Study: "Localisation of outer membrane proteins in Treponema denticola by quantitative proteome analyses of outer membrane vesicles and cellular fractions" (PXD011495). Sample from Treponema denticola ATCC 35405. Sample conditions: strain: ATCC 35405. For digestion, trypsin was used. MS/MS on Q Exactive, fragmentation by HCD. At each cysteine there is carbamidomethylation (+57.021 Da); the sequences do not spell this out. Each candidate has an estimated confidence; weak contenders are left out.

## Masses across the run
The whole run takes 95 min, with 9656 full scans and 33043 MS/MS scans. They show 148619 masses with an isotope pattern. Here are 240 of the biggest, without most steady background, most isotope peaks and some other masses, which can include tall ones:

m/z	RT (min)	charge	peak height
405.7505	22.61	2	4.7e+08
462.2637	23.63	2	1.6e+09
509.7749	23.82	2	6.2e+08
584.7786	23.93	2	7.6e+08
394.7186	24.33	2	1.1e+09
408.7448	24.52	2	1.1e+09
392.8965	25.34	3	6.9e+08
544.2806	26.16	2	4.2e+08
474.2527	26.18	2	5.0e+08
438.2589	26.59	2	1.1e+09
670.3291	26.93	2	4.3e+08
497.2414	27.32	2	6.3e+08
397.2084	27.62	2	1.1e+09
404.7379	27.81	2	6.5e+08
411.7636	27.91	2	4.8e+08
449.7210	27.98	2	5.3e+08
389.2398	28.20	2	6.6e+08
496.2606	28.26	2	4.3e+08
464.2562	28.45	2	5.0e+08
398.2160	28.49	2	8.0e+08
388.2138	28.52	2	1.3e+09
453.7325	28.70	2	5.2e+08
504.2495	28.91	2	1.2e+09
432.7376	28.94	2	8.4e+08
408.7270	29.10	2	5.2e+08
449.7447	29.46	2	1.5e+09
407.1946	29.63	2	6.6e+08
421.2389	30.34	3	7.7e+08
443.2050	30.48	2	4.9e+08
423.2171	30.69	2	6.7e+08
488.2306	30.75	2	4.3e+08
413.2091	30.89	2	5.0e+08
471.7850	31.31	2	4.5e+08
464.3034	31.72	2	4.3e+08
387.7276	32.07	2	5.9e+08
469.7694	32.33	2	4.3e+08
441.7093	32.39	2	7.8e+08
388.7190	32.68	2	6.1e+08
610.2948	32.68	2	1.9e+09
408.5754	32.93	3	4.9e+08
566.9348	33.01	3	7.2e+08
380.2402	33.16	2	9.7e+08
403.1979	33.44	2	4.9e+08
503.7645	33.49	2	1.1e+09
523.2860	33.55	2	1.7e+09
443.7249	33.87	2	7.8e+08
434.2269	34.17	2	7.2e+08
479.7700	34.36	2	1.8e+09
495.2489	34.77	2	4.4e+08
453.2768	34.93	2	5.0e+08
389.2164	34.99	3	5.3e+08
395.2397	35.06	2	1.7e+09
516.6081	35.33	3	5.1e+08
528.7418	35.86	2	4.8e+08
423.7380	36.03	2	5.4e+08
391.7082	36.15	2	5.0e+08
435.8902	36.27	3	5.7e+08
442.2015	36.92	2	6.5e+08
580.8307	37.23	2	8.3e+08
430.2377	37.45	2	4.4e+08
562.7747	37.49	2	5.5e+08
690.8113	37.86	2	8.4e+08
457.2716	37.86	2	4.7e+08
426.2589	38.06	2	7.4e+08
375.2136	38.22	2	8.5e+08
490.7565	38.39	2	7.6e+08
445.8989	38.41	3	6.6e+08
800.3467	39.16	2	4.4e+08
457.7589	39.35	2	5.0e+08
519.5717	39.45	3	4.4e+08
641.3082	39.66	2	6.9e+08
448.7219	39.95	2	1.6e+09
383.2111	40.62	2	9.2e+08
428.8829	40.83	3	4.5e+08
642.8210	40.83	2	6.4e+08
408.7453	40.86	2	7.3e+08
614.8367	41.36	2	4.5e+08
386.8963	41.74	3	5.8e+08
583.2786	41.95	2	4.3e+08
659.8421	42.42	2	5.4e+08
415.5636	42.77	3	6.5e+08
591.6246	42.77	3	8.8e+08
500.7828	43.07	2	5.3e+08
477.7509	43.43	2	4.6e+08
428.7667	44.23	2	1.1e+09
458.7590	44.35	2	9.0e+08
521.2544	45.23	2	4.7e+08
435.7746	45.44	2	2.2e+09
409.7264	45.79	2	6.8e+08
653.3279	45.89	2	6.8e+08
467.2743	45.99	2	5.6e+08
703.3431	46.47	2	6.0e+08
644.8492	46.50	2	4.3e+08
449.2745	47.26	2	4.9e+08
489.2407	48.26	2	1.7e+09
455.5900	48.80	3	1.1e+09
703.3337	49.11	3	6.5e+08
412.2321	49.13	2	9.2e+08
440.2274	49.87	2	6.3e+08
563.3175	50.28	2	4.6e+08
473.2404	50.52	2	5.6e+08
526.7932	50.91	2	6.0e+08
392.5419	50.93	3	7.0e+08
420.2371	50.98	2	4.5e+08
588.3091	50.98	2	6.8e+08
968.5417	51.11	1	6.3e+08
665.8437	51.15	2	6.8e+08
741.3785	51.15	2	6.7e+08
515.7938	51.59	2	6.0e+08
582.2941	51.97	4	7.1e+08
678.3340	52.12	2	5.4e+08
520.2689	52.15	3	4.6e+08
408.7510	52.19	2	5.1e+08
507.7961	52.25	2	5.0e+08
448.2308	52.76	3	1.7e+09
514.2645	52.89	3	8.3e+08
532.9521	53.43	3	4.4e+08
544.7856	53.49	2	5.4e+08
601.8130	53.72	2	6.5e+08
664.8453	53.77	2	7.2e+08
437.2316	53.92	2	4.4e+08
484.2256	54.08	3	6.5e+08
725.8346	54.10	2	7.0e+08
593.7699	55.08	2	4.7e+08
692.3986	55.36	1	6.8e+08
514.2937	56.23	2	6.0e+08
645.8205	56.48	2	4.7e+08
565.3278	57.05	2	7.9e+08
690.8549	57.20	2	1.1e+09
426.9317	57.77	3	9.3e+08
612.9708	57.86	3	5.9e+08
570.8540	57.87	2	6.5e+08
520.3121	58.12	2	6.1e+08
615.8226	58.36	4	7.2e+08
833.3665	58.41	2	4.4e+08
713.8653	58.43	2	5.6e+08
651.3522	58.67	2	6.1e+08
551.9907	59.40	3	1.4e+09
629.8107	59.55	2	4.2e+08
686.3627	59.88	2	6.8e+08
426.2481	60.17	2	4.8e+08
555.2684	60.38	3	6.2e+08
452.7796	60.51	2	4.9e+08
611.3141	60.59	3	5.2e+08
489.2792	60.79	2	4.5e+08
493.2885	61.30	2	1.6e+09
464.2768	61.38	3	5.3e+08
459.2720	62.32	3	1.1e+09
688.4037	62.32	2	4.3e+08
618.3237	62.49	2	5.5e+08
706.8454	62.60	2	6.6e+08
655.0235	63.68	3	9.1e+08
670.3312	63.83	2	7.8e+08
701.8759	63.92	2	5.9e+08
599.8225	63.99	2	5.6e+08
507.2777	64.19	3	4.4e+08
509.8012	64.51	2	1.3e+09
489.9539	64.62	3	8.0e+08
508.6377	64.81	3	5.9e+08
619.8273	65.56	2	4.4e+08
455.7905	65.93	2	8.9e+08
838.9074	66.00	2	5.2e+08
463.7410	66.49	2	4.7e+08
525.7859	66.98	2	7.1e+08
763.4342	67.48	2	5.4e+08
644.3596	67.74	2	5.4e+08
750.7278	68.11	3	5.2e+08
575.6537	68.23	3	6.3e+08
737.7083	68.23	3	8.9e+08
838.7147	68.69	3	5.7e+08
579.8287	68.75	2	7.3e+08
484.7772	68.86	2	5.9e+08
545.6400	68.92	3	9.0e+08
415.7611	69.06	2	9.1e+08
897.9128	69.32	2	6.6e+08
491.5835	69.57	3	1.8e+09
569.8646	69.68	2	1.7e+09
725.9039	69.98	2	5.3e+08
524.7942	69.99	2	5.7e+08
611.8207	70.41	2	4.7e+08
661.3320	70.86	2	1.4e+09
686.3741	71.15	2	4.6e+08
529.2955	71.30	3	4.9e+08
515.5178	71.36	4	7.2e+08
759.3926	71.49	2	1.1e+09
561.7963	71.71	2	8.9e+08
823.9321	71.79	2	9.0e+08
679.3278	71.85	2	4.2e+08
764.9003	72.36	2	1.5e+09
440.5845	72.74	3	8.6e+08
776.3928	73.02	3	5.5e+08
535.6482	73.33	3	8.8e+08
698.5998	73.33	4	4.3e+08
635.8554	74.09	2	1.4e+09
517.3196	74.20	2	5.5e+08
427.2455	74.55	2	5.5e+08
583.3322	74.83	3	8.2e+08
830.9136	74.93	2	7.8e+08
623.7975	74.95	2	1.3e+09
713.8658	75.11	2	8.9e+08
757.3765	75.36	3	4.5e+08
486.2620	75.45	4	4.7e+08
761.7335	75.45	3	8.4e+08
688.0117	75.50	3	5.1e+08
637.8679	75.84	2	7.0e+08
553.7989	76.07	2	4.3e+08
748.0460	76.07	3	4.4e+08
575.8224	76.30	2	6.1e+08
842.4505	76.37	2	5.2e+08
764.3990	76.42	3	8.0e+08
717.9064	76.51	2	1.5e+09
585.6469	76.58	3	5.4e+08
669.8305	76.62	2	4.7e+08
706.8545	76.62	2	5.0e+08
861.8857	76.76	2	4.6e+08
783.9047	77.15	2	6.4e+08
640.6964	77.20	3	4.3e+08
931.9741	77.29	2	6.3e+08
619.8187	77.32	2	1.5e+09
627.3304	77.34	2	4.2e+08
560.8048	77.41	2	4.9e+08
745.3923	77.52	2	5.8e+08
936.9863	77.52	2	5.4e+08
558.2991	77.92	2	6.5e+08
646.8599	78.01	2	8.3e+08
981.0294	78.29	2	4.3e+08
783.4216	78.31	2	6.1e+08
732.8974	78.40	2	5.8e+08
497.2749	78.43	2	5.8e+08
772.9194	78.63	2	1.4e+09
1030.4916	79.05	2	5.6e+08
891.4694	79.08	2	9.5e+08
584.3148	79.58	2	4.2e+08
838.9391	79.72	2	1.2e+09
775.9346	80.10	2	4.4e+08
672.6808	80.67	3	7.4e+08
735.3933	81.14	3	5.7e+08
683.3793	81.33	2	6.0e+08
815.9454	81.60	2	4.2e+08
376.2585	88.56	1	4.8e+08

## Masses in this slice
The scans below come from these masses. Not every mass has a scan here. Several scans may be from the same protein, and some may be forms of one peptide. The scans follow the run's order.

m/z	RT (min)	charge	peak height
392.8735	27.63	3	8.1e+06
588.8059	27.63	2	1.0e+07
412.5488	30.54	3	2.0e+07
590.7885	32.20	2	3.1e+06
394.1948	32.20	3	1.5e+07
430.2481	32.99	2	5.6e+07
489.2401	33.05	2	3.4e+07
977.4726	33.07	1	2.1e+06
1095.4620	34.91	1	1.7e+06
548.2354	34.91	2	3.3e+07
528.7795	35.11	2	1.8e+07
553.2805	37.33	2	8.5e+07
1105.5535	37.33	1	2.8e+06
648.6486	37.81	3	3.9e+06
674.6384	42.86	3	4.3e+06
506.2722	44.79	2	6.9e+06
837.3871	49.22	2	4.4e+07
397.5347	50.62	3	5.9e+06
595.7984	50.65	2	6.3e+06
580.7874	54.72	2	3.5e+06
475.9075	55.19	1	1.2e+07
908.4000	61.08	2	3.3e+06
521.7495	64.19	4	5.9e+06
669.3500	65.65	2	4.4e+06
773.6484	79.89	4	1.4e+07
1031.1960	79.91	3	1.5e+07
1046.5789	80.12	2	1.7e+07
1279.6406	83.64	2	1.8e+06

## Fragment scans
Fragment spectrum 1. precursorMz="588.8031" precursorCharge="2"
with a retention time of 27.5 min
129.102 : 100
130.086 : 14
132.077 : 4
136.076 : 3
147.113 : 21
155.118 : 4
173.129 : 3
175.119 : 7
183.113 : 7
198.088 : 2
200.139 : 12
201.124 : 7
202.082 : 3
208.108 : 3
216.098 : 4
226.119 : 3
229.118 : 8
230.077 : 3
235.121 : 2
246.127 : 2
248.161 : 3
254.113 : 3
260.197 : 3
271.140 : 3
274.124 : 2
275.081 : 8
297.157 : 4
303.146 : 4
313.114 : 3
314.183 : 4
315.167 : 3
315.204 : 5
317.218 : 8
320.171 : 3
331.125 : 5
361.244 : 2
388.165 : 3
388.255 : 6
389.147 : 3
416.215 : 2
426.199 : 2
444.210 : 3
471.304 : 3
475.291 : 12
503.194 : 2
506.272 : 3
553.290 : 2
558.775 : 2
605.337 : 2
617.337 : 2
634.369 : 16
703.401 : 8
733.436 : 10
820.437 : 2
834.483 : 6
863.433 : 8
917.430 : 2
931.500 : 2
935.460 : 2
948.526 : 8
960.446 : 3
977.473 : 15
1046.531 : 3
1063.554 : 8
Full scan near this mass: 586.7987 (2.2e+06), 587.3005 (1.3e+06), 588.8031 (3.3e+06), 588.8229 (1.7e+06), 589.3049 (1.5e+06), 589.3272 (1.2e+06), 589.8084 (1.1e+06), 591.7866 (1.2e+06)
Sequences that fit:
1) AKNCLDSAGIK	high, 90%
Peak assignments:
mz,ion
129.102,y1-H2O
130.086,y1-NH3
147.113,y1
183.113,b2-NH3
198.088,internal SAG-H2O
200.139,b2
216.098,internal SAG
260.197,y2
297.157,b3-NH3
314.183,b3
317.218,y3
331.125,internal DSAG
388.165,internal NCL
388.255,y4
389.147,internal CLD
475.291,y5
503.194,internal NCLD
553.290,y10^2
703.401,y7
863.433,y8
917.430,b9
960.446,y9-NH3
977.473,y9
Probable second peptide in the scan: IDNTVYRPAK/2 at m/z 588.82, with b2 229.118, y3 315.204, b4 444.210, y4 471.304, y5 634.369, y6 733.436, y7 834.483, y8 948.526, y9 1063.554

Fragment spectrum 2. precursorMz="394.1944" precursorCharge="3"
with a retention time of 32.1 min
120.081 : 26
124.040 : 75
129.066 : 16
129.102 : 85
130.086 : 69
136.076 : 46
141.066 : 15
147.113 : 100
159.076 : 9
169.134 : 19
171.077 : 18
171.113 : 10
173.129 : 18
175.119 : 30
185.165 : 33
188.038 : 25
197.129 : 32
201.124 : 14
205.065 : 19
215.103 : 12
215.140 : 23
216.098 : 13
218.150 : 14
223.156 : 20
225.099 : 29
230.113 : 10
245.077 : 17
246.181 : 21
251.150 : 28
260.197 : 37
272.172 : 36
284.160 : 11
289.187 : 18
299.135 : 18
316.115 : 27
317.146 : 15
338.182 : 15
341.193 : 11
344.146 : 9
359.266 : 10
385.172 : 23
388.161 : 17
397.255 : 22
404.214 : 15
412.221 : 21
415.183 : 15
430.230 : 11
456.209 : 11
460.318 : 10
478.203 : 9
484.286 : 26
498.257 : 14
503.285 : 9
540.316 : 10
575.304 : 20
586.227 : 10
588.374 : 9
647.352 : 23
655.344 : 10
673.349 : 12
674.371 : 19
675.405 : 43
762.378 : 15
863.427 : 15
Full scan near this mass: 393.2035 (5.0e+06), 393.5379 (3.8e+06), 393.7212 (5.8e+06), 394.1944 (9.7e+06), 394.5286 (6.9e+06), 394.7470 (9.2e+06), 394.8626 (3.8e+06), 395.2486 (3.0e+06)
Sequences that fit:
1) LGM[Oxidation]TDYSHLK	very high, 99%
Peak assignments:
mz,ion
129.102,y1-H2O
130.086,y1-NH3
136.076,imm. Y
147.113,y1
171.113,b2
260.197,y2
338.182,internal SHL
388.161,internal YSH
397.255,y3
484.286,y4
647.352,y5
762.378,y6
863.427,y7

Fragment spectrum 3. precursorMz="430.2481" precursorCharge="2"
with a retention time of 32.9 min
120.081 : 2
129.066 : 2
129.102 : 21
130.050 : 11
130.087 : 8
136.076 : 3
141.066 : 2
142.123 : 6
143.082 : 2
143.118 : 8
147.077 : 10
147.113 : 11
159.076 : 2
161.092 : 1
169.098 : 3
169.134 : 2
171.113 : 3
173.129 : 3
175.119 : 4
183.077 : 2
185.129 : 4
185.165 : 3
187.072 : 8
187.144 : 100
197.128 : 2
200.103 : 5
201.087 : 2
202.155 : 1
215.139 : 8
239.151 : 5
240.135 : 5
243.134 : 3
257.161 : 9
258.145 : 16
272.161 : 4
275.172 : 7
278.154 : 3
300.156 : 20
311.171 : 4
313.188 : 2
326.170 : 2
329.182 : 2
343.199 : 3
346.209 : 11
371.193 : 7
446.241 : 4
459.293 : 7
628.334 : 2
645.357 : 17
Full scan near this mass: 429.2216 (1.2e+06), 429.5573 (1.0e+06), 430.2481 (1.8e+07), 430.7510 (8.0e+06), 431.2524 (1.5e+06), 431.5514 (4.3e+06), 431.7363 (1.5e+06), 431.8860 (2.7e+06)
Sequences that fit:
1) TLGELAQK	very high, 99%
Peak assignments:
mz,ion
129.102,y1-H2O
130.087,y1-NH3
143.118,internal LG-CO
147.113,y1
159.076,internal GE-CO
171.113,internal LG
185.129,internal LA
187.072,internal GE
187.144,a2
197.128,b2-H2O
200.103,internal AQ
215.139,b2
243.134,internal EL
257.161,y2-H2O
258.145,y2-NH3
272.161,b3
275.172,y2
300.156,internal LGE
313.188,internal LAQ
329.182,y3-NH3
346.209,y3
371.193,internal GELA
459.293,y4
628.334,y6-NH3
645.357,y6

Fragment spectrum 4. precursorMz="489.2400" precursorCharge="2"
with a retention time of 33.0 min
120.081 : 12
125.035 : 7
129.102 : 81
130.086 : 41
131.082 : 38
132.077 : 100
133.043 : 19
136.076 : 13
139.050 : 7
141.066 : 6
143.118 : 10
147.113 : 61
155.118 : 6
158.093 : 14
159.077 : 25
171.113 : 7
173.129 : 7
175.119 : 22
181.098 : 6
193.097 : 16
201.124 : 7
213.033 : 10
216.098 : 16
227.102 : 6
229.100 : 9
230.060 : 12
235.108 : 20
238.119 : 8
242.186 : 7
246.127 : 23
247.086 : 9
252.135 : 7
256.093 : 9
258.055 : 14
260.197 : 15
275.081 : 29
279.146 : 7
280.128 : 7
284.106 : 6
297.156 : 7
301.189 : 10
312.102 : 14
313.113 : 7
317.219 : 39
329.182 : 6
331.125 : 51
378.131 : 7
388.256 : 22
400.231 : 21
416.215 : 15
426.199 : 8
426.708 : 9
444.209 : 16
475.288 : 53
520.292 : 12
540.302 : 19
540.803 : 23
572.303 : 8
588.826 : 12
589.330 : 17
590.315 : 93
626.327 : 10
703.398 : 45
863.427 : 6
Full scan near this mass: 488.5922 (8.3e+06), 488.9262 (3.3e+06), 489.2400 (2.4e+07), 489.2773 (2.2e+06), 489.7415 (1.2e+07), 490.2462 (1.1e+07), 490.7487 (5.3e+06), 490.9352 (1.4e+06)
Relative to scan 1, the neutral mass is about 199.13 Da lighter. The peaks in common include scan 1's y1, y2, y3, y4, y5, y7 and y8.
Sequences that fit:
1) NCLDSAGIK	very high, 99%
Peak assignments:
mz,ion
129.102,y1-H2O
130.086,y1-NH3
133.043,imm. C(cam)
147.113,y1
216.098,internal SAG
242.186,y2-H2O
247.086,a2
258.055,b2-NH3
260.197,y2
275.081,b2
317.219,y3
329.182,internal SAGI
331.125,internal DSAG
388.256,y4
475.288,y5
572.303,y6-H2O
590.315,y6
703.398,y7
863.427,y8

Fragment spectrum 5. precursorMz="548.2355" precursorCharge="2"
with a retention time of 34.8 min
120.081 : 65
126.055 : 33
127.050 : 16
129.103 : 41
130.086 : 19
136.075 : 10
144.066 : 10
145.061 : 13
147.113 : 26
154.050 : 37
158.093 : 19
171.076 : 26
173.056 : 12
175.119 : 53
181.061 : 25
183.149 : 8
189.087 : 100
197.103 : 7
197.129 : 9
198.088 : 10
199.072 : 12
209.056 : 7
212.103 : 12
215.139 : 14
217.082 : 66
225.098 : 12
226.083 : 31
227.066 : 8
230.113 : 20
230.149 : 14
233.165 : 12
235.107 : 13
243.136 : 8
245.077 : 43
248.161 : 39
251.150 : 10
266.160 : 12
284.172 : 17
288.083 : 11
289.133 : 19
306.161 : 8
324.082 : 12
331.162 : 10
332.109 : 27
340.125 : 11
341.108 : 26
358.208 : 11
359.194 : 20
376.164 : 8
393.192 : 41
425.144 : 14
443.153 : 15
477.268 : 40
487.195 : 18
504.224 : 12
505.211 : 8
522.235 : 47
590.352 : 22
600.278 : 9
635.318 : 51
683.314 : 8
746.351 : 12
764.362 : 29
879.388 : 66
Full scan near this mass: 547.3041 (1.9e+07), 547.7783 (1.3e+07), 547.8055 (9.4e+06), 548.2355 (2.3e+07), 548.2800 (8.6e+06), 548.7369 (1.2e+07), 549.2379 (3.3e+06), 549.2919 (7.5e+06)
Sequences that fit:
1) SEDEIESMR	very high, 99%
Peak assignments:
mz,ion
158.093,y1-NH3
175.119,y1
189.087,a2
199.072,b2-H2O
215.139,internal EI-CO
217.082,b2
227.066,internal ED-H2O
243.136,internal EI
245.077,internal ED
289.133,y2-NH3
306.161,y2
332.109,b3
376.164,y3-NH3
393.192,y3
504.224,y4-H2O
505.211,y4-NH3
522.235,y4
635.318,y5
746.351,y6-H2O
764.362,y6
879.388,y7

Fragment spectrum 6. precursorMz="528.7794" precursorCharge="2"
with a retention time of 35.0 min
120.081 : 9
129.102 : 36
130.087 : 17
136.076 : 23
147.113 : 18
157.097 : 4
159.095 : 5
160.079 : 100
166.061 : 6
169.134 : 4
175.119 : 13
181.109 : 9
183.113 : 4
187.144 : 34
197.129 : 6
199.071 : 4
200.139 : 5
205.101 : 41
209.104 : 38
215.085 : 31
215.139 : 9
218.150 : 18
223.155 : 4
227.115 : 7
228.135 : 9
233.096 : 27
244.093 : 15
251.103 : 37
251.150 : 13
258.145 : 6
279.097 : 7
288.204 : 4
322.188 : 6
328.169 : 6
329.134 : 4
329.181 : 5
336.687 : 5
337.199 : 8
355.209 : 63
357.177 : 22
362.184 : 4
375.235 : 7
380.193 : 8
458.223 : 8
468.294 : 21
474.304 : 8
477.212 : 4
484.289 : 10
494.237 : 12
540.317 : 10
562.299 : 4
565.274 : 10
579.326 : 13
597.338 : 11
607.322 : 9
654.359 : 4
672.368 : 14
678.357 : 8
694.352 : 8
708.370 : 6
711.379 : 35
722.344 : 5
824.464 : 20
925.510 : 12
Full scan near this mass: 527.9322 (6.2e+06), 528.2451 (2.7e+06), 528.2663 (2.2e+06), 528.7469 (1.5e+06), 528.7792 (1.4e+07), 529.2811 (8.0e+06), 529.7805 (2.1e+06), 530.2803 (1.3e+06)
Sequences that fit:
1) MTLNEIHAK	very high, 99%
Peak assignments:
mz,ion
129.102,y1-H2O
130.087,y1-NH3
147.113,y1
200.139,y2-H2O
205.101,a2
215.085,b2-H2O
218.150,y2
233.096,b2
322.188,internal IHA
328.169,b3-H2O
329.181,internal TLN
337.199,y3-H2O
355.209,y3
357.177,internal LNE
362.184,internal EIH-H2O
380.193,internal EIH
458.223,internal TLNE
468.294,y4
494.237,internal NEIH
579.326,y5-H2O
597.338,y5
694.352,y6-NH3
711.379,y6
824.464,y7
925.510,y8

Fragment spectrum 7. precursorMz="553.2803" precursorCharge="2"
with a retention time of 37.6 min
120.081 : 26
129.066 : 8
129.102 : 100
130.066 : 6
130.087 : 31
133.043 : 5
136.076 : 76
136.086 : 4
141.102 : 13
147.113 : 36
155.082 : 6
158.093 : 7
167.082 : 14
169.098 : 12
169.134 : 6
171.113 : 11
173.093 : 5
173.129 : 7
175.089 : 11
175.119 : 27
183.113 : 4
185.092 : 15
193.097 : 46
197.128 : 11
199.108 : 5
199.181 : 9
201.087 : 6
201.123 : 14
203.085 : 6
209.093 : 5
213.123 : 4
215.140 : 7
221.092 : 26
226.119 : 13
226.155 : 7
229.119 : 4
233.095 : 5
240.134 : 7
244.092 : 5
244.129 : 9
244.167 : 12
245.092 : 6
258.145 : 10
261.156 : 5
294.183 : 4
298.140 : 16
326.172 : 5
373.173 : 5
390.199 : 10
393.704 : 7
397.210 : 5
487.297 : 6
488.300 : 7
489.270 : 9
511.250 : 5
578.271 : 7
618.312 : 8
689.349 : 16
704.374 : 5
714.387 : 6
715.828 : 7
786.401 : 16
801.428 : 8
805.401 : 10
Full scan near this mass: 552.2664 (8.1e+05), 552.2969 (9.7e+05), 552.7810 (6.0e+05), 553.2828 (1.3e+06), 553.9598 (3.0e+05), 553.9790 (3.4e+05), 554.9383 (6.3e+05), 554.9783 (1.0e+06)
Sequences that fit:
1) GYVPAEVNEK	very high, 99%
Peak assignments:
mz,ion
129.102,y1-H2O
130.087,y1-NH3
136.076,imm. Y
147.113,y1
193.097,a2
221.092,b2
258.145,y2-H2O
298.140,internal PAE
373.173,y3-NH3
390.199,y3
393.704,y7^2
397.210,internal VPAE
489.270,y4
511.250,internal PAEVN
618.312,y5
689.349,y6
786.401,y7

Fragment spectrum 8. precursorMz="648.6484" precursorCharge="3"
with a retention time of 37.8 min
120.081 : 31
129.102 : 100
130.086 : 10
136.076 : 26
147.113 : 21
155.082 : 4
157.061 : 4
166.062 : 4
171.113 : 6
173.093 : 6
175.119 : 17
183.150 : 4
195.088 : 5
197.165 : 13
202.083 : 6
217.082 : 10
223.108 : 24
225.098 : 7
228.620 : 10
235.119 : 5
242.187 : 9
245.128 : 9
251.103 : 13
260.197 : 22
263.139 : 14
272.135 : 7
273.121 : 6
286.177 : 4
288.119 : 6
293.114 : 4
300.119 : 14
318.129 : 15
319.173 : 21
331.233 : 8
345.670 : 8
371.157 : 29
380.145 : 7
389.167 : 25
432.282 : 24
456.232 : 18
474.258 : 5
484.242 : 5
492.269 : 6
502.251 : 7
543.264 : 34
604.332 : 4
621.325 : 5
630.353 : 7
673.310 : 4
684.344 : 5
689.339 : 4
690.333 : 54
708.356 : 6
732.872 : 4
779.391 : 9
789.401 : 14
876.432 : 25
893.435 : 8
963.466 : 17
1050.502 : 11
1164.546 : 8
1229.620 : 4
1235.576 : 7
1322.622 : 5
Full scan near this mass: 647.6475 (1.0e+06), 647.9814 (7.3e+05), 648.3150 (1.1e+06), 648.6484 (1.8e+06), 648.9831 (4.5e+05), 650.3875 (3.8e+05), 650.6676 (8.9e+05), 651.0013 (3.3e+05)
Sequences that fit:
1) KISYESANSSSVFSHGSR with an M+1 precursor	very high, 99%
Peak assignments:
mz,ion
120.081,imm. F
136.076,imm. Y
175.119,y1
195.088,internal HG
202.083,internal NS
217.082,internal ES
223.108,internal SY-CO
225.098,internal SH
228.620,y4^2
242.187,b2
251.103,internal SY
272.135,y5^2
273.121,internal SAN
288.119,internal ESA
293.114,internal YE
319.173,y3
345.670,y6^2
380.145,internal SYE
456.232,y4
543.264,y5
621.325,b5
673.310,y6-NH3
690.333,y6
708.356,b6
779.391,b7
789.401,y7
876.432,y8
893.435,b8
963.466,y9
1050.502,y10
1164.546,y11
1235.576,y12
1322.622,y13

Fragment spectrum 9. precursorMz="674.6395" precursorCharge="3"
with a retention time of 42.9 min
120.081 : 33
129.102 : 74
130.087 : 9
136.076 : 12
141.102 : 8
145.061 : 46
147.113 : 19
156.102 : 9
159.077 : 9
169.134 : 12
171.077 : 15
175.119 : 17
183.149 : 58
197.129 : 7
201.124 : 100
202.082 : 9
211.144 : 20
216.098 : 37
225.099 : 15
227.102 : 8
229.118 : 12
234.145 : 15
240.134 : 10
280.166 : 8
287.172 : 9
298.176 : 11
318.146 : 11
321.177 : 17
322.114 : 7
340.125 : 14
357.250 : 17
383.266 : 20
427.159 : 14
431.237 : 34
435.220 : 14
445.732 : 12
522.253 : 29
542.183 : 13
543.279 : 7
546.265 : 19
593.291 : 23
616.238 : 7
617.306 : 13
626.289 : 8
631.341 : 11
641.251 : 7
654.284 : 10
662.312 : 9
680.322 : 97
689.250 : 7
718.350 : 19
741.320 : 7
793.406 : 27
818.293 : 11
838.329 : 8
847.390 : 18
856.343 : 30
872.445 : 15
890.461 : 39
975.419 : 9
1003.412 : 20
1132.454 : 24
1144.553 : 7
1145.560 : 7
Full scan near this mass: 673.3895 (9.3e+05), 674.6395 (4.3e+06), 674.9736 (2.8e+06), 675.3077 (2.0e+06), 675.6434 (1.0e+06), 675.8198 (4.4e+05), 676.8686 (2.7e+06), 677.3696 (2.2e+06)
Sequences that fit:
1) SGAVDSHSDFEPLSASNSSK	very high, 99%
Peak assignments:
mz,ion
120.081,imm. F
129.102,y1-H2O
130.087,y1-NH3
145.061,b2
147.113,y1
159.077,internal SA
183.149,internal PL-CO
201.124,internal LS
202.082,internal SN
211.144,internal PL
216.098,b3
225.099,internal SH
227.102,internal EP
234.145,y2
280.166,internal PLS-H2O
298.176,internal PLS
321.177,y3
322.114,internal DSH-H2O
340.125,internal DSH
427.159,internal DSHS
435.220,y4
445.732,y9^2
522.253,y5
593.291,y6
626.289,a7
654.284,b7
662.312,y7-H2O
680.322,y7
741.320,b8
793.406,y8
838.329,b9-H2O
856.343,b9
872.445,y9-H2O
890.461,y9
975.419,a10
1003.412,b10
1132.454,b11

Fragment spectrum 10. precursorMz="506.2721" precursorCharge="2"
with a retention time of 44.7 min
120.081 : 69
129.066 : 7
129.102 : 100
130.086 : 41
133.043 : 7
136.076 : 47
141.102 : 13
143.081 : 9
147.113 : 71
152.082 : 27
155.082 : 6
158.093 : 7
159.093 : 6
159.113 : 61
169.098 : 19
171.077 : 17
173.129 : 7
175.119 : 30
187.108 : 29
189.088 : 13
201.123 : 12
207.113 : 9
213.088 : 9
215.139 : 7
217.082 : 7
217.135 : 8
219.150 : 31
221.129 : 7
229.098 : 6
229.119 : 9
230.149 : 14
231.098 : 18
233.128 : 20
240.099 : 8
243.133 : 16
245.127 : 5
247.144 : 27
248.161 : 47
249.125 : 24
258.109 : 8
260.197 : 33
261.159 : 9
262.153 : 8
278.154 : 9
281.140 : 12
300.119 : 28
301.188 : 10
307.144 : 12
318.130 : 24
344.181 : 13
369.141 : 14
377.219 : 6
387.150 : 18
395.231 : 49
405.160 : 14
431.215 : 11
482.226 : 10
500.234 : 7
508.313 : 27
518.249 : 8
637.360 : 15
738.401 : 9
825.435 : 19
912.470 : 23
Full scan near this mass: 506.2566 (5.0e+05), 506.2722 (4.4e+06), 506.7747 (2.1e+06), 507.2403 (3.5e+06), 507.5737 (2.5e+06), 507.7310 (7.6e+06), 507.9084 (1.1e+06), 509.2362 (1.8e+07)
Sequences that fit:
1) VSSTELFTK	very high, 99%
Peak assignments:
mz,ion
120.081,imm. F
129.102,y1-H2O
130.086,y1-NH3
147.113,y1
159.113,a2
169.098,b2-H2O
187.108,b2
230.149,y2-H2O
248.161,y2
300.119,internal STE-H2O
318.130,internal STE
344.181,internal TEL
377.219,y3-H2O
395.231,y3
405.160,internal SSTE
431.215,internal STEL
508.313,y4
637.360,y5
738.401,y6
825.435,y7
912.470,y8

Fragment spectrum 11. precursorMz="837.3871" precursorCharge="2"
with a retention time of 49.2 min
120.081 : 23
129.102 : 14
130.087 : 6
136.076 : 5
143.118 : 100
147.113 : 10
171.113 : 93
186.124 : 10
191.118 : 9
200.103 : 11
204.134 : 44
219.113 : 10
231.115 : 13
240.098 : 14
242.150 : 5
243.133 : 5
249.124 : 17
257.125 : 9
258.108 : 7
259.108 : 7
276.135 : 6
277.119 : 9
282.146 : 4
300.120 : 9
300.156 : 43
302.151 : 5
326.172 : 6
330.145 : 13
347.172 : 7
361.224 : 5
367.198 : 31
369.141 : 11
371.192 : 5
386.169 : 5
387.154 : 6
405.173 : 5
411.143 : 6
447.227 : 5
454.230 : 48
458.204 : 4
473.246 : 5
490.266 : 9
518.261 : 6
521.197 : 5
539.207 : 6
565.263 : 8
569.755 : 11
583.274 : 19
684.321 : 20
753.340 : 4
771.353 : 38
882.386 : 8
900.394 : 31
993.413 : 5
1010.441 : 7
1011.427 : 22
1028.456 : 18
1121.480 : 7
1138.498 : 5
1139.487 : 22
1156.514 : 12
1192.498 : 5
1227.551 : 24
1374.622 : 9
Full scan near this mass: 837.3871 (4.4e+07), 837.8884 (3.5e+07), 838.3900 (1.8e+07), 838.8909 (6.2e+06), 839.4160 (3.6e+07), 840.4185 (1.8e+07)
Sequences that fit:
1) GLEFAQQESTESYGK	very high, 99%
Peak assignments:
mz,ion
120.081,imm. F
129.102,y1-H2O
130.087,y1-NH3
136.076,imm. Y
143.118,a2
147.113,y1
171.113,b2
186.124,y2-H2O
191.118,internal FA-CO
200.103,internal AQ
204.134,y2
219.113,internal FA
240.098,internal QE-H2O
243.133,internal LE
249.124,internal EF-CO
257.125,internal QQ
258.108,internal QE
259.108,internal EF-H2O
277.119,internal EF
282.146,b3-H2O
300.156,b3
347.172,internal FAQ
367.198,y3
386.169,internal QQE
447.227,b4
454.230,y4
490.266,a5
518.261,b5
565.263,y5-H2O
569.755,y10-H2O^2
583.274,y5
684.321,y6
753.340,y7-H2O
771.353,y7
882.386,y8-H2O
900.394,y8
1010.441,y9-H2O
1011.427,y9-NH3
1028.456,y9
1138.498,y10-H2O
1139.487,y10-NH3
1156.514,y10
1227.551,y11
1374.622,y12

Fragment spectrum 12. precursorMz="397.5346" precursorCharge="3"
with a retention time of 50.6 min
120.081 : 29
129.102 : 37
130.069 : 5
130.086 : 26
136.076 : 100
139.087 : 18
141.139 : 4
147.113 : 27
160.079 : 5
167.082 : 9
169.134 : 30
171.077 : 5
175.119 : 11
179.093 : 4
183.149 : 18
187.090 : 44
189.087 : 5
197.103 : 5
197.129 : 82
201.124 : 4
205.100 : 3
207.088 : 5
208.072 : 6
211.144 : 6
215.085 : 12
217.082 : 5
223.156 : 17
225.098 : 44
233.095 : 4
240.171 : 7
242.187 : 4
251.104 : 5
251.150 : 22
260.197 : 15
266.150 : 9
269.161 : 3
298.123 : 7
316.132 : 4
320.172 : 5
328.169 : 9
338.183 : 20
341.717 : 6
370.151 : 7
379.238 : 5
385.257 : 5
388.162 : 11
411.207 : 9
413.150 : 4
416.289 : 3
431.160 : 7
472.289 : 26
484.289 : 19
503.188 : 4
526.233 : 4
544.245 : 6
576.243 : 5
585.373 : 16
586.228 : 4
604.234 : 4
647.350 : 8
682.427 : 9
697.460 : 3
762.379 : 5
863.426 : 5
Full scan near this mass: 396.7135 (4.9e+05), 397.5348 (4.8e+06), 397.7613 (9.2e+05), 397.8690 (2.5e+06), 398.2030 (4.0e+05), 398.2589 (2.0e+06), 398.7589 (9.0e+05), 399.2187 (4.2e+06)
Compared with scan 2, the neutral mass is about 10.02 Da heavier. Recurring here: scan 2's y1, y2, y4, y5, y6 and y7.
Sequences that fit:
1) [Delta:H(2)C(2)]-LGMTDYSHLK	high, 85%
Peak assignments:
mz,ion
129.102,y1-H2O
130.086,y1-NH3
136.076,imm. Y
147.113,y1
169.134,a2
189.087,internal TD-CO
197.103,internal SH-CO
197.129,b2
205.100,internal MT-CO
207.088,internal SH-H2O
215.085,internal MT-H2O
217.082,internal TD
223.156,internal HL-CO
225.098,internal SH
233.095,internal MT
242.187,y2-H2O
251.104,internal YS
251.150,internal HL
260.197,y2
320.172,internal SHL-H2O
328.169,b3
338.183,internal SHL
370.151,internal YSH-H2O
388.162,internal YSH
411.207,b4-H2O
484.289,y4
503.188,internal DYSH
526.233,b5-H2O
544.245,b5
647.350,y5
762.379,y6
863.426,y7

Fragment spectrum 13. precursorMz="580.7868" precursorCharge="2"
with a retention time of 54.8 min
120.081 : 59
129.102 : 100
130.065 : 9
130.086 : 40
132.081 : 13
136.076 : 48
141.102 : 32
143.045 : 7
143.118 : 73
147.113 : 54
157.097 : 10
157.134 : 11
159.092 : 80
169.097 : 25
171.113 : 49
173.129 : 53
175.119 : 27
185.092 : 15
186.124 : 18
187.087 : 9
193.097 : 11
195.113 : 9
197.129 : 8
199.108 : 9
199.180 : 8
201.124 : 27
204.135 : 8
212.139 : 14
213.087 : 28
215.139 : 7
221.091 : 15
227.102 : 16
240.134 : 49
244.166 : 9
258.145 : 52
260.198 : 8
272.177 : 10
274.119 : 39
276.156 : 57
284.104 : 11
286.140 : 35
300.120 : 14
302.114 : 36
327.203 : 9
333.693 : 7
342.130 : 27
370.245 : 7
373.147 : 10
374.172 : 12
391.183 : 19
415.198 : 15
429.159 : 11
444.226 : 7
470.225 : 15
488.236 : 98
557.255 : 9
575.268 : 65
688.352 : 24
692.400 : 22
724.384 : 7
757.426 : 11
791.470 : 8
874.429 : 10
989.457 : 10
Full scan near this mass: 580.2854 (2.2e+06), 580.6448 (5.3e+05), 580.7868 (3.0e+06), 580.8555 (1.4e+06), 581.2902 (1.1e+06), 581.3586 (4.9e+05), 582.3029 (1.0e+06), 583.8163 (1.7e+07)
Sequences that fit:
1) VADWLSPDEK with an M+1 precursor	very high, 99%
Peak assignments:
mz,ion
129.102,y1-H2O
130.086,y1-NH3
143.118,a2
147.113,y1
157.097,internal SP-CO
159.092,imm. W
171.113,b2
173.129,internal LS-CO
185.092,internal SP
201.124,internal LS
213.087,internal PD
258.145,a3
274.119,internal DW-CO
276.156,y2
286.140,b3
300.120,internal SPD
302.114,internal DW
342.130,internal PDE
391.183,y3
415.198,internal DWL
429.159,internal SPDE
470.225,y4-H2O
488.236,y4
557.255,y5-H2O
575.268,y5
688.352,y6
874.429,y7
989.457,y8

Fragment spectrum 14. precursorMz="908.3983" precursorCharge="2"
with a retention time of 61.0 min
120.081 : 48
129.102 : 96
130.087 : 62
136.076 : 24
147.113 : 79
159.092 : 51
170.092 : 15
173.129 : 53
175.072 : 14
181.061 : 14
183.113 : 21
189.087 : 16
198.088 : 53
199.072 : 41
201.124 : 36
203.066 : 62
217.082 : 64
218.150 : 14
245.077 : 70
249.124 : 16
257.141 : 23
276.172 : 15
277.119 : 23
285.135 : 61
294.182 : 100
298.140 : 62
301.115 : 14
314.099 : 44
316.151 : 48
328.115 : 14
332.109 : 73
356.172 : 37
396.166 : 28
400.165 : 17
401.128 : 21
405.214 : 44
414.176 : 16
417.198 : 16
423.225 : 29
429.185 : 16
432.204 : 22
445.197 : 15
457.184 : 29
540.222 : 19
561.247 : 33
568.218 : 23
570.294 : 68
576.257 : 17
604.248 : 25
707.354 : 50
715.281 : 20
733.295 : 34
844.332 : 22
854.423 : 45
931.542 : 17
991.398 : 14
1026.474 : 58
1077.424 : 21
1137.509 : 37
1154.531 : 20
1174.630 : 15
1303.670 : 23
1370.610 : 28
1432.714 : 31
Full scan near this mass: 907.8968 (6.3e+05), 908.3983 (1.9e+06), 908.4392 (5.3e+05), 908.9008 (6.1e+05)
Sequences that fit:
1) LSDESEQGDFHFEFK with an M+1 precursor	very high, 99%
Peak assignments:
mz,ion
120.081,imm. F
129.102,y1-H2O
130.087,y1-NH3
147.113,y1
173.129,a2
175.072,internal SD-CO
183.113,b2-H2O
189.087,internal ES-CO
199.072,internal ES-H2O
201.124,b2
203.066,internal SD
217.082,internal ES
245.077,internal DE
249.124,internal FE-CO
257.141,internal FH-CO
276.172,y2-H2O
277.119,internal FE
285.135,internal FH
294.182,y2
298.140,b3-H2O
301.115,internal QGD
314.099,internal SDE-H2O
316.151,b3
332.109,internal SDE
396.166,internal HFE-H2O
400.165,internal DFH
405.214,y3-H2O
414.176,internal HFE
417.198,a4
423.225,y3
432.204,internal FHF
445.197,b4
457.184,internal GDFH
561.247,internal FHFE
570.294,y4
707.354,y5
854.423,y6
1026.474,y8
1137.509,y9-NH3
1154.531,y9
1370.610,y11

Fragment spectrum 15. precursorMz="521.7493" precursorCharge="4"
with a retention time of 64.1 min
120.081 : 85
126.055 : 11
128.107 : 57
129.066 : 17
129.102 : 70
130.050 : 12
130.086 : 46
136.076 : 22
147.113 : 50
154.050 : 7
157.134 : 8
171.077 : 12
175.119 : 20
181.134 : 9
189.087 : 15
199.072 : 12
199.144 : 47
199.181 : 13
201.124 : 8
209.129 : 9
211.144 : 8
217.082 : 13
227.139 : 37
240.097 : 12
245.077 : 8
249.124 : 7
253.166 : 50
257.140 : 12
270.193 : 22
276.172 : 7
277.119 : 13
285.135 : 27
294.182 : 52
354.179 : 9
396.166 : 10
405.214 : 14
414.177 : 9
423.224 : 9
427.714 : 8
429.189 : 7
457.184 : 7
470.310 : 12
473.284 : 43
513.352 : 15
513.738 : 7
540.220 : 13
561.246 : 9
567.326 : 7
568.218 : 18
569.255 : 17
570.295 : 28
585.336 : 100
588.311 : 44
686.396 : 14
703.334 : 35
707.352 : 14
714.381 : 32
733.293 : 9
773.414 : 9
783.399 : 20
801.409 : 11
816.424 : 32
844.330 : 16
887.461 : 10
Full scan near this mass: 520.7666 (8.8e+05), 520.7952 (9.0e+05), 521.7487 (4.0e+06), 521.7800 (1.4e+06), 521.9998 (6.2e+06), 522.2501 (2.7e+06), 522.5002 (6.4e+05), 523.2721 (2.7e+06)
Sequences that fit:
1) LRLSDESEQGDFHFEFK	very high, 99%
Peak assignments:
mz,ion
120.081,imm. F
129.102,y1-H2O
130.086,y1-NH3
147.113,y1
189.087,internal ES-CO
199.072,internal ES-H2O
201.124,internal LS
217.082,internal ES
245.077,internal DE
249.124,internal FE-CO
253.166,b2-NH3
257.140,internal FH-CO
270.193,b2
276.172,y2-H2O
277.119,internal FE
285.135,internal FH
294.182,y2
354.179,y5^2
396.166,internal HFE-H2O
405.214,y3-H2O
414.177,internal HFE
423.224,y3
427.714,y6^2
457.184,internal GDFH
470.310,b4
513.738,y8^2
561.246,internal FHFE
567.326,b5-H2O
569.255,y9-NH3^2
570.295,y4
585.336,b5
707.352,y5
714.381,b6
773.414,a7
783.399,b7-H2O
801.409,b7

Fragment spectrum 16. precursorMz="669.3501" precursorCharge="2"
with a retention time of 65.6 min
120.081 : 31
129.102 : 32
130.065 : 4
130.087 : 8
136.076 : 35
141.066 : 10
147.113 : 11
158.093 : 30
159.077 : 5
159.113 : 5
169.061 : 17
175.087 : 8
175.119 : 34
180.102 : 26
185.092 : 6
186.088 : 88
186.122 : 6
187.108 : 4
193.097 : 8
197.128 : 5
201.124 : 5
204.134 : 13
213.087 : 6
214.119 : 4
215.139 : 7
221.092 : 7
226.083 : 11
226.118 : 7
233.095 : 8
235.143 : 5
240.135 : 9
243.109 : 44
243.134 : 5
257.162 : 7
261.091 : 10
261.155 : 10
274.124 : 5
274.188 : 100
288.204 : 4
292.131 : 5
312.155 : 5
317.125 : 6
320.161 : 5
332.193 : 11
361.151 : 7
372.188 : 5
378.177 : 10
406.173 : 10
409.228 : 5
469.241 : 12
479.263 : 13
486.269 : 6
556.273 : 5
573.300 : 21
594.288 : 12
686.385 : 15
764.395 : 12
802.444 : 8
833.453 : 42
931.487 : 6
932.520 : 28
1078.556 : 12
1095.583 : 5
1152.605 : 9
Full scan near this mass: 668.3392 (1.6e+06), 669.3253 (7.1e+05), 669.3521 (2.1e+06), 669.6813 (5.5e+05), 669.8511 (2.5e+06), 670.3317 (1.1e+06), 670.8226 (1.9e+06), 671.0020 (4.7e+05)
Sequences that fit:
1) NAGYVFISPDVR	very high, 99%
Peak assignments:
mz,ion
120.081,imm. F
136.076,imm. Y
158.093,a2
169.061,b2-NH3
175.119,y1
185.092,internal SP
186.088,b2
193.097,internal GY-CO
201.124,internal IS
213.087,internal PD
221.092,internal GY
226.083,b3-NH3
243.109,b3
257.162,y2-NH3
274.188,y2
292.131,internal AGY
312.155,internal PDV
320.161,internal GYV
372.188,y3-NH3
378.177,a4
406.173,b4
469.241,y4-NH3
486.269,y4
556.273,y5-NH3
573.300,y5
686.385,y6
833.453,y7
932.520,y8
1078.556,y9-NH3
1095.583,y9
1152.605,y10

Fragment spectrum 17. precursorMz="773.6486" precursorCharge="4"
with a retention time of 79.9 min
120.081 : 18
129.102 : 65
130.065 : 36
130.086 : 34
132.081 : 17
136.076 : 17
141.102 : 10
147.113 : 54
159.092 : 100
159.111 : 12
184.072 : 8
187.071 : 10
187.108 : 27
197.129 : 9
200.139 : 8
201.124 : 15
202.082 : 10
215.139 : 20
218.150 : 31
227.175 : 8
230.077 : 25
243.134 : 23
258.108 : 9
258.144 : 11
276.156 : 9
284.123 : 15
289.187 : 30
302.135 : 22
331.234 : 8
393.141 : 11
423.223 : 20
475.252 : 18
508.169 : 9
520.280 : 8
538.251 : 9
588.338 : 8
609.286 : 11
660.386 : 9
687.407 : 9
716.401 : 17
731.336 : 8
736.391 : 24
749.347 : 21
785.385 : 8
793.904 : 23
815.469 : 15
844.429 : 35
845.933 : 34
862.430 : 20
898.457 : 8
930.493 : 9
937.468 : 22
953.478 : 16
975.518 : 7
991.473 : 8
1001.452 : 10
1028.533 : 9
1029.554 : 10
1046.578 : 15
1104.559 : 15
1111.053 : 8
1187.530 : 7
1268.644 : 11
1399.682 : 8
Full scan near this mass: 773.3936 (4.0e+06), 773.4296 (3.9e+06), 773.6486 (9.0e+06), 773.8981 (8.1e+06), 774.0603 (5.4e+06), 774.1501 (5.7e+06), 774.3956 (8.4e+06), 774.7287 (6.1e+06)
Sequences that fit:
1) NDYDKLILEIWTDSTVRPEDVLGEAAK with an M+1 precursor	very high, 99%
Peak assignments:
mz,ion
129.102,y1-H2O
130.086,y1-NH3
136.076,imm. Y
147.113,y1
159.092,imm. W
187.071,internal GE
200.139,y2-H2O
201.124,y2-NH3
202.082,a2
215.139,internal LE-CO
218.150,y2
227.175,internal LI
230.077,b2
243.134,internal LE
258.108,internal GEA
289.187,y3
393.141,b3
475.252,y5
508.169,b4
520.280,internal YDKL
588.338,y6
687.407,y7
731.336,b6-H2O
736.391,y14^2
749.347,b6
785.385,y15-NH3^2
793.904,y15^2
844.429,y16^2
862.430,b7
937.468,y17^2
975.518,b8
1028.533,y10
1104.559,b9

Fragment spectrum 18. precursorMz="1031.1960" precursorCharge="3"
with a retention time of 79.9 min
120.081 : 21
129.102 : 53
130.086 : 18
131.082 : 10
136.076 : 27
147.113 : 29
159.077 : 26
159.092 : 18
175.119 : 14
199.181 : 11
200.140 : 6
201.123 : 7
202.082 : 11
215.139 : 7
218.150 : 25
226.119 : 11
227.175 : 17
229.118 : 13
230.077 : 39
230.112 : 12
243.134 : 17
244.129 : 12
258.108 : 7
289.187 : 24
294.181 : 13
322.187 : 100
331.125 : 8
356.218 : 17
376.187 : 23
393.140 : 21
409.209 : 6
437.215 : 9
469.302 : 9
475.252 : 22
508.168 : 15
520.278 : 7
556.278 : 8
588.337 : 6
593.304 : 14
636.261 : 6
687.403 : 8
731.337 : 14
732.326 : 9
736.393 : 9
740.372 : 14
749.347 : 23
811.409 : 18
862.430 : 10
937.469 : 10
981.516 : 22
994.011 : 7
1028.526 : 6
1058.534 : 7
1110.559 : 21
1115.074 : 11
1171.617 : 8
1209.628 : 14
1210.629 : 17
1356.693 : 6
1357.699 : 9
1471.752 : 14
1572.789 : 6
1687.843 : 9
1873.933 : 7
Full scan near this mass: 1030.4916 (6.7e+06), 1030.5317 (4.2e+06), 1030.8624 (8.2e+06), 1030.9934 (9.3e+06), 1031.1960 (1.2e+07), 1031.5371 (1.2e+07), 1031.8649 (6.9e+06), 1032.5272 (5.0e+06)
Sequences that fit:
1) NDYDKLILEIWTDSTVRPEDVLGEAAK with an M+1 precursor	very high, 99%
Peak assignments:
mz,ion
129.102,y1-H2O
130.086,y1-NH3
136.076,imm. Y
147.113,y1
159.092,imm. W
199.181,internal LI-CO
200.140,y2-H2O
201.123,y2-NH3
202.082,a2
215.139,internal LE-CO
218.150,y2
227.175,internal LI
230.077,b2
243.134,internal LE
244.129,internal DK
258.108,internal GEA
289.187,y3
356.218,internal ILE
393.140,b3
469.302,internal LILE
475.252,y5
508.168,b4
520.278,internal YDKL
588.337,y6
636.261,b5
687.403,y7
731.337,b6-H2O
732.326,b6-NH3
736.393,y14^2
749.347,b6
862.430,b7
937.469,y17^2
994.011,y18^2
1028.526,y10
1058.534,y19^2
1115.074,y20^2
1171.617,y21^2
1687.843,y16
1873.933,y17

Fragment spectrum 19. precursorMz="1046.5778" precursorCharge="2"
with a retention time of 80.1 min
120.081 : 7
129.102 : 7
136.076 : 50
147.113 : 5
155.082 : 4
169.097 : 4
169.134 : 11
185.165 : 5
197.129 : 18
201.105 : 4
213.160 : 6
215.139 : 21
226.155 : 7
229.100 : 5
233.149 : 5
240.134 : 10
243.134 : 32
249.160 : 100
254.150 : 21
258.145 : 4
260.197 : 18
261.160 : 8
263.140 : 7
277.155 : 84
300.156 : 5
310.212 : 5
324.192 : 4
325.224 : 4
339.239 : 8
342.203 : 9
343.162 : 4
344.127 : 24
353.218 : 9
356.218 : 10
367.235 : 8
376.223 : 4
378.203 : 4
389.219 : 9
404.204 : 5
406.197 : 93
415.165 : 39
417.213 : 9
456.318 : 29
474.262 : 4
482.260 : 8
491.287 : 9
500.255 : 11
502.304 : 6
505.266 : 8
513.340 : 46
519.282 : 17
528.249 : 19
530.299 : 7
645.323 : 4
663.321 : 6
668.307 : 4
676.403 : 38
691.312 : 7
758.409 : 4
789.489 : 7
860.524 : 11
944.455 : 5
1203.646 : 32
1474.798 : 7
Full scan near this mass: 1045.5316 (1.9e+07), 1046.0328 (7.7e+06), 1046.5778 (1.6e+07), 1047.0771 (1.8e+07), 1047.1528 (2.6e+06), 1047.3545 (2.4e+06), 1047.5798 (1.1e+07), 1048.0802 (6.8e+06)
Sequences that fit:
1) YIEIVGTIPMDAIYGPVLK	very high, 99%
Peak assignments:
mz,ion
129.102,y1-H2O
136.076,imm. Y
147.113,y1
155.082,internal GP
169.134,internal PV-CO
185.165,internal IV-CO
197.129,internal PV
201.105,internal PM-CO
213.160,internal IV
215.139,internal TI
229.100,internal PM
240.134,internal VGT-H2O
243.134,internal IE
249.160,a2
254.150,internal GPV
258.145,internal VGT
260.197,y2
277.155,b2
300.156,internal DAI
310.212,internal PVL
324.192,internal EIV-H2O
342.203,internal EIV
344.127,internal PMD
356.218,internal IEI
367.235,internal GPVL
378.203,a3
406.197,b3
415.165,internal PMDA
417.213,internal YGPV
456.318,y4
491.287,a4
513.340,y5
519.282,b4
528.249,internal PMDAI
676.403,y6
691.312,internal PMDAIY
758.409,b7-H2O
789.489,y7
860.524,y8
1203.646,y11
1474.798,y14

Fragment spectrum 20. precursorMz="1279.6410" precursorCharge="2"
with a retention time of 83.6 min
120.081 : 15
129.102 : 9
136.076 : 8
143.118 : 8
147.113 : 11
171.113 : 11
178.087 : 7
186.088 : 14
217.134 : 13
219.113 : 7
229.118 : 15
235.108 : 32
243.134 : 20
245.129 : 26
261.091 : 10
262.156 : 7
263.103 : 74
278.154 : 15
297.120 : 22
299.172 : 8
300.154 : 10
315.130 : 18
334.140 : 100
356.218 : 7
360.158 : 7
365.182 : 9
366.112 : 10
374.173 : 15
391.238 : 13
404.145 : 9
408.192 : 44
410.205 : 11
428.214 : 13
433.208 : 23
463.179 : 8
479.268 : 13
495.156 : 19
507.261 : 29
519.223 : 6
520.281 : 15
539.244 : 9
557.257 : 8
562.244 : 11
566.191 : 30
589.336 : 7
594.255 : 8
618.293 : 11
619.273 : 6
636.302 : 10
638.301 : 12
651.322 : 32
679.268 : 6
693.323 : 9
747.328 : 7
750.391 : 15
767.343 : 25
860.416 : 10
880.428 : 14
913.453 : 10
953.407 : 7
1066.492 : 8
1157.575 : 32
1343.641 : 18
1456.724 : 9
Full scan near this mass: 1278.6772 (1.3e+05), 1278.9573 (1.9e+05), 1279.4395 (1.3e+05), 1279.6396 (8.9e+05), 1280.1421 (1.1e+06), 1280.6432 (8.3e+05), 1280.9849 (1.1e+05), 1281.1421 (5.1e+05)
Sequences that fit:
1) DFAVEGQLEILGEPFYVMELMK	high, 90%
Peak assignments:
mz,ion
120.081,imm. F
129.102,y1-H2O
136.076,imm. Y
143.118,internal AV-CO
147.113,y1
171.113,internal AV
186.088,internal GQ
217.134,internal PF-CO
219.113,internal FA
229.118,internal VE
235.108,a2
243.134,internal LE
245.129,internal PF
261.091,internal ME
263.103,b2
278.154,y2
297.120,internal EGQ-H2O
299.172,internal GQL
300.154,internal AVE
315.130,internal EGQ
334.140,b3
356.218,internal LEI
360.158,internal VME
374.173,internal EPF
391.238,y3
408.192,internal PFY
410.205,internal FYV
428.214,internal EGQL
433.208,b4
507.261,internal PFYV
520.281,y4
619.273,b6
638.301,internal PFYVM
651.322,y5
747.328,b7
750.391,y6
767.343,internal PFYVME
860.416,b8
913.453,y7
1157.575,y9
1343.641,y11
1456.724,y12

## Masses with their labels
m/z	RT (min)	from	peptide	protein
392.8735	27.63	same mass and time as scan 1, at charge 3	AKNCLDSAGIK	rpoA
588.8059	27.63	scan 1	AKNCLDSAGIK	rpoA
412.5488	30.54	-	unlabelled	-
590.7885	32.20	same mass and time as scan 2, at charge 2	LGM[Oxidation]TDYSHLK	rpoA
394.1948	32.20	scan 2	LGM[Oxidation]TDYSHLK	rpoA
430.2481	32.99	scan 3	TLGELAQK	rpoA
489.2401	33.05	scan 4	NCLDSAGIK	rpoA
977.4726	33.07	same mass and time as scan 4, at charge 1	NCLDSAGIK	rpoA
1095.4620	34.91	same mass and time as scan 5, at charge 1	SEDEIESMR	rpoA
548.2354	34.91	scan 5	SEDEIESMR	rpoA
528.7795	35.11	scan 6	MTLNEIHAK	rpoA
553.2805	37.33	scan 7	GYVPAEVNEK	rpoA
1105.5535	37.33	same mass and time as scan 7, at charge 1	GYVPAEVNEK	rpoA
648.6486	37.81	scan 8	KISYESANSSSVFSHGSR with an M+1 precursor	Polysaccharide deacetylase family protein (Q73JI4)
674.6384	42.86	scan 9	SGAVDSHSDFEPLSASNSSK	Polysaccharide deacetylase family protein (Q73JI4)
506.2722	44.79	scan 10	VSSTELFTK	Polysaccharide deacetylase family protein (Q73JI4)
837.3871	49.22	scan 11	GLEFAQQESTESYGK	rpoA
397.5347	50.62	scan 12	[Delta:H(2)C(2)]-LGMTDYSHLK	rpoA
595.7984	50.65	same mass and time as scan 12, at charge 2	[Delta:H(2)C(2)]-LGMTDYSHLK	rpoA
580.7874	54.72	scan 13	VADWLSPDEK with an M+1 precursor	Polysaccharide deacetylase family protein (Q73JI4)
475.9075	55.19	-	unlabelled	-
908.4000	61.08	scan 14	LSDESEQGDFHFEFK with an M+1 precursor	rpoA
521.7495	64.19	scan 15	LRLSDESEQGDFHFEFK	rpoA
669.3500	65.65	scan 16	NAGYVFISPDVR	Polysaccharide deacetylase family protein (Q73JI4)
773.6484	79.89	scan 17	NDYDKLILEIWTDSTVRPEDVLGEAAK with an M+1 precursor	rpoA
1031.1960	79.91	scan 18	NDYDKLILEIWTDSTVRPEDVLGEAAK with an M+1 precursor	rpoA
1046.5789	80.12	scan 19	YIEIVGTIPMDAIYGPVLK	rpoA
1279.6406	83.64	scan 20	DFAVEGQLEILGEPFYVMELMK	rpoA

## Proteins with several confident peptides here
- Scans 1, 2, 3, 4, 5, 6, 7, 11, 12, 14, 15, 17, 18, 19 and 20: 13 peptides of DNA-directed RNA polymerase subunit alpha (rpoA, Q73PK8). These scans cover residues 15-29, 103-119, 128-149, 164-192, 206-232, 279-306, 311-319 and 327-336 of its 351 residues.
- Scans 8, 9, 10, 13 and 16: 5 peptides of Polysaccharide deacetylase family protein (TDE_2434, Q73JI4). These scans cover residues 99-118, 236-244, 556-573 and 694-715 of its 785 residues.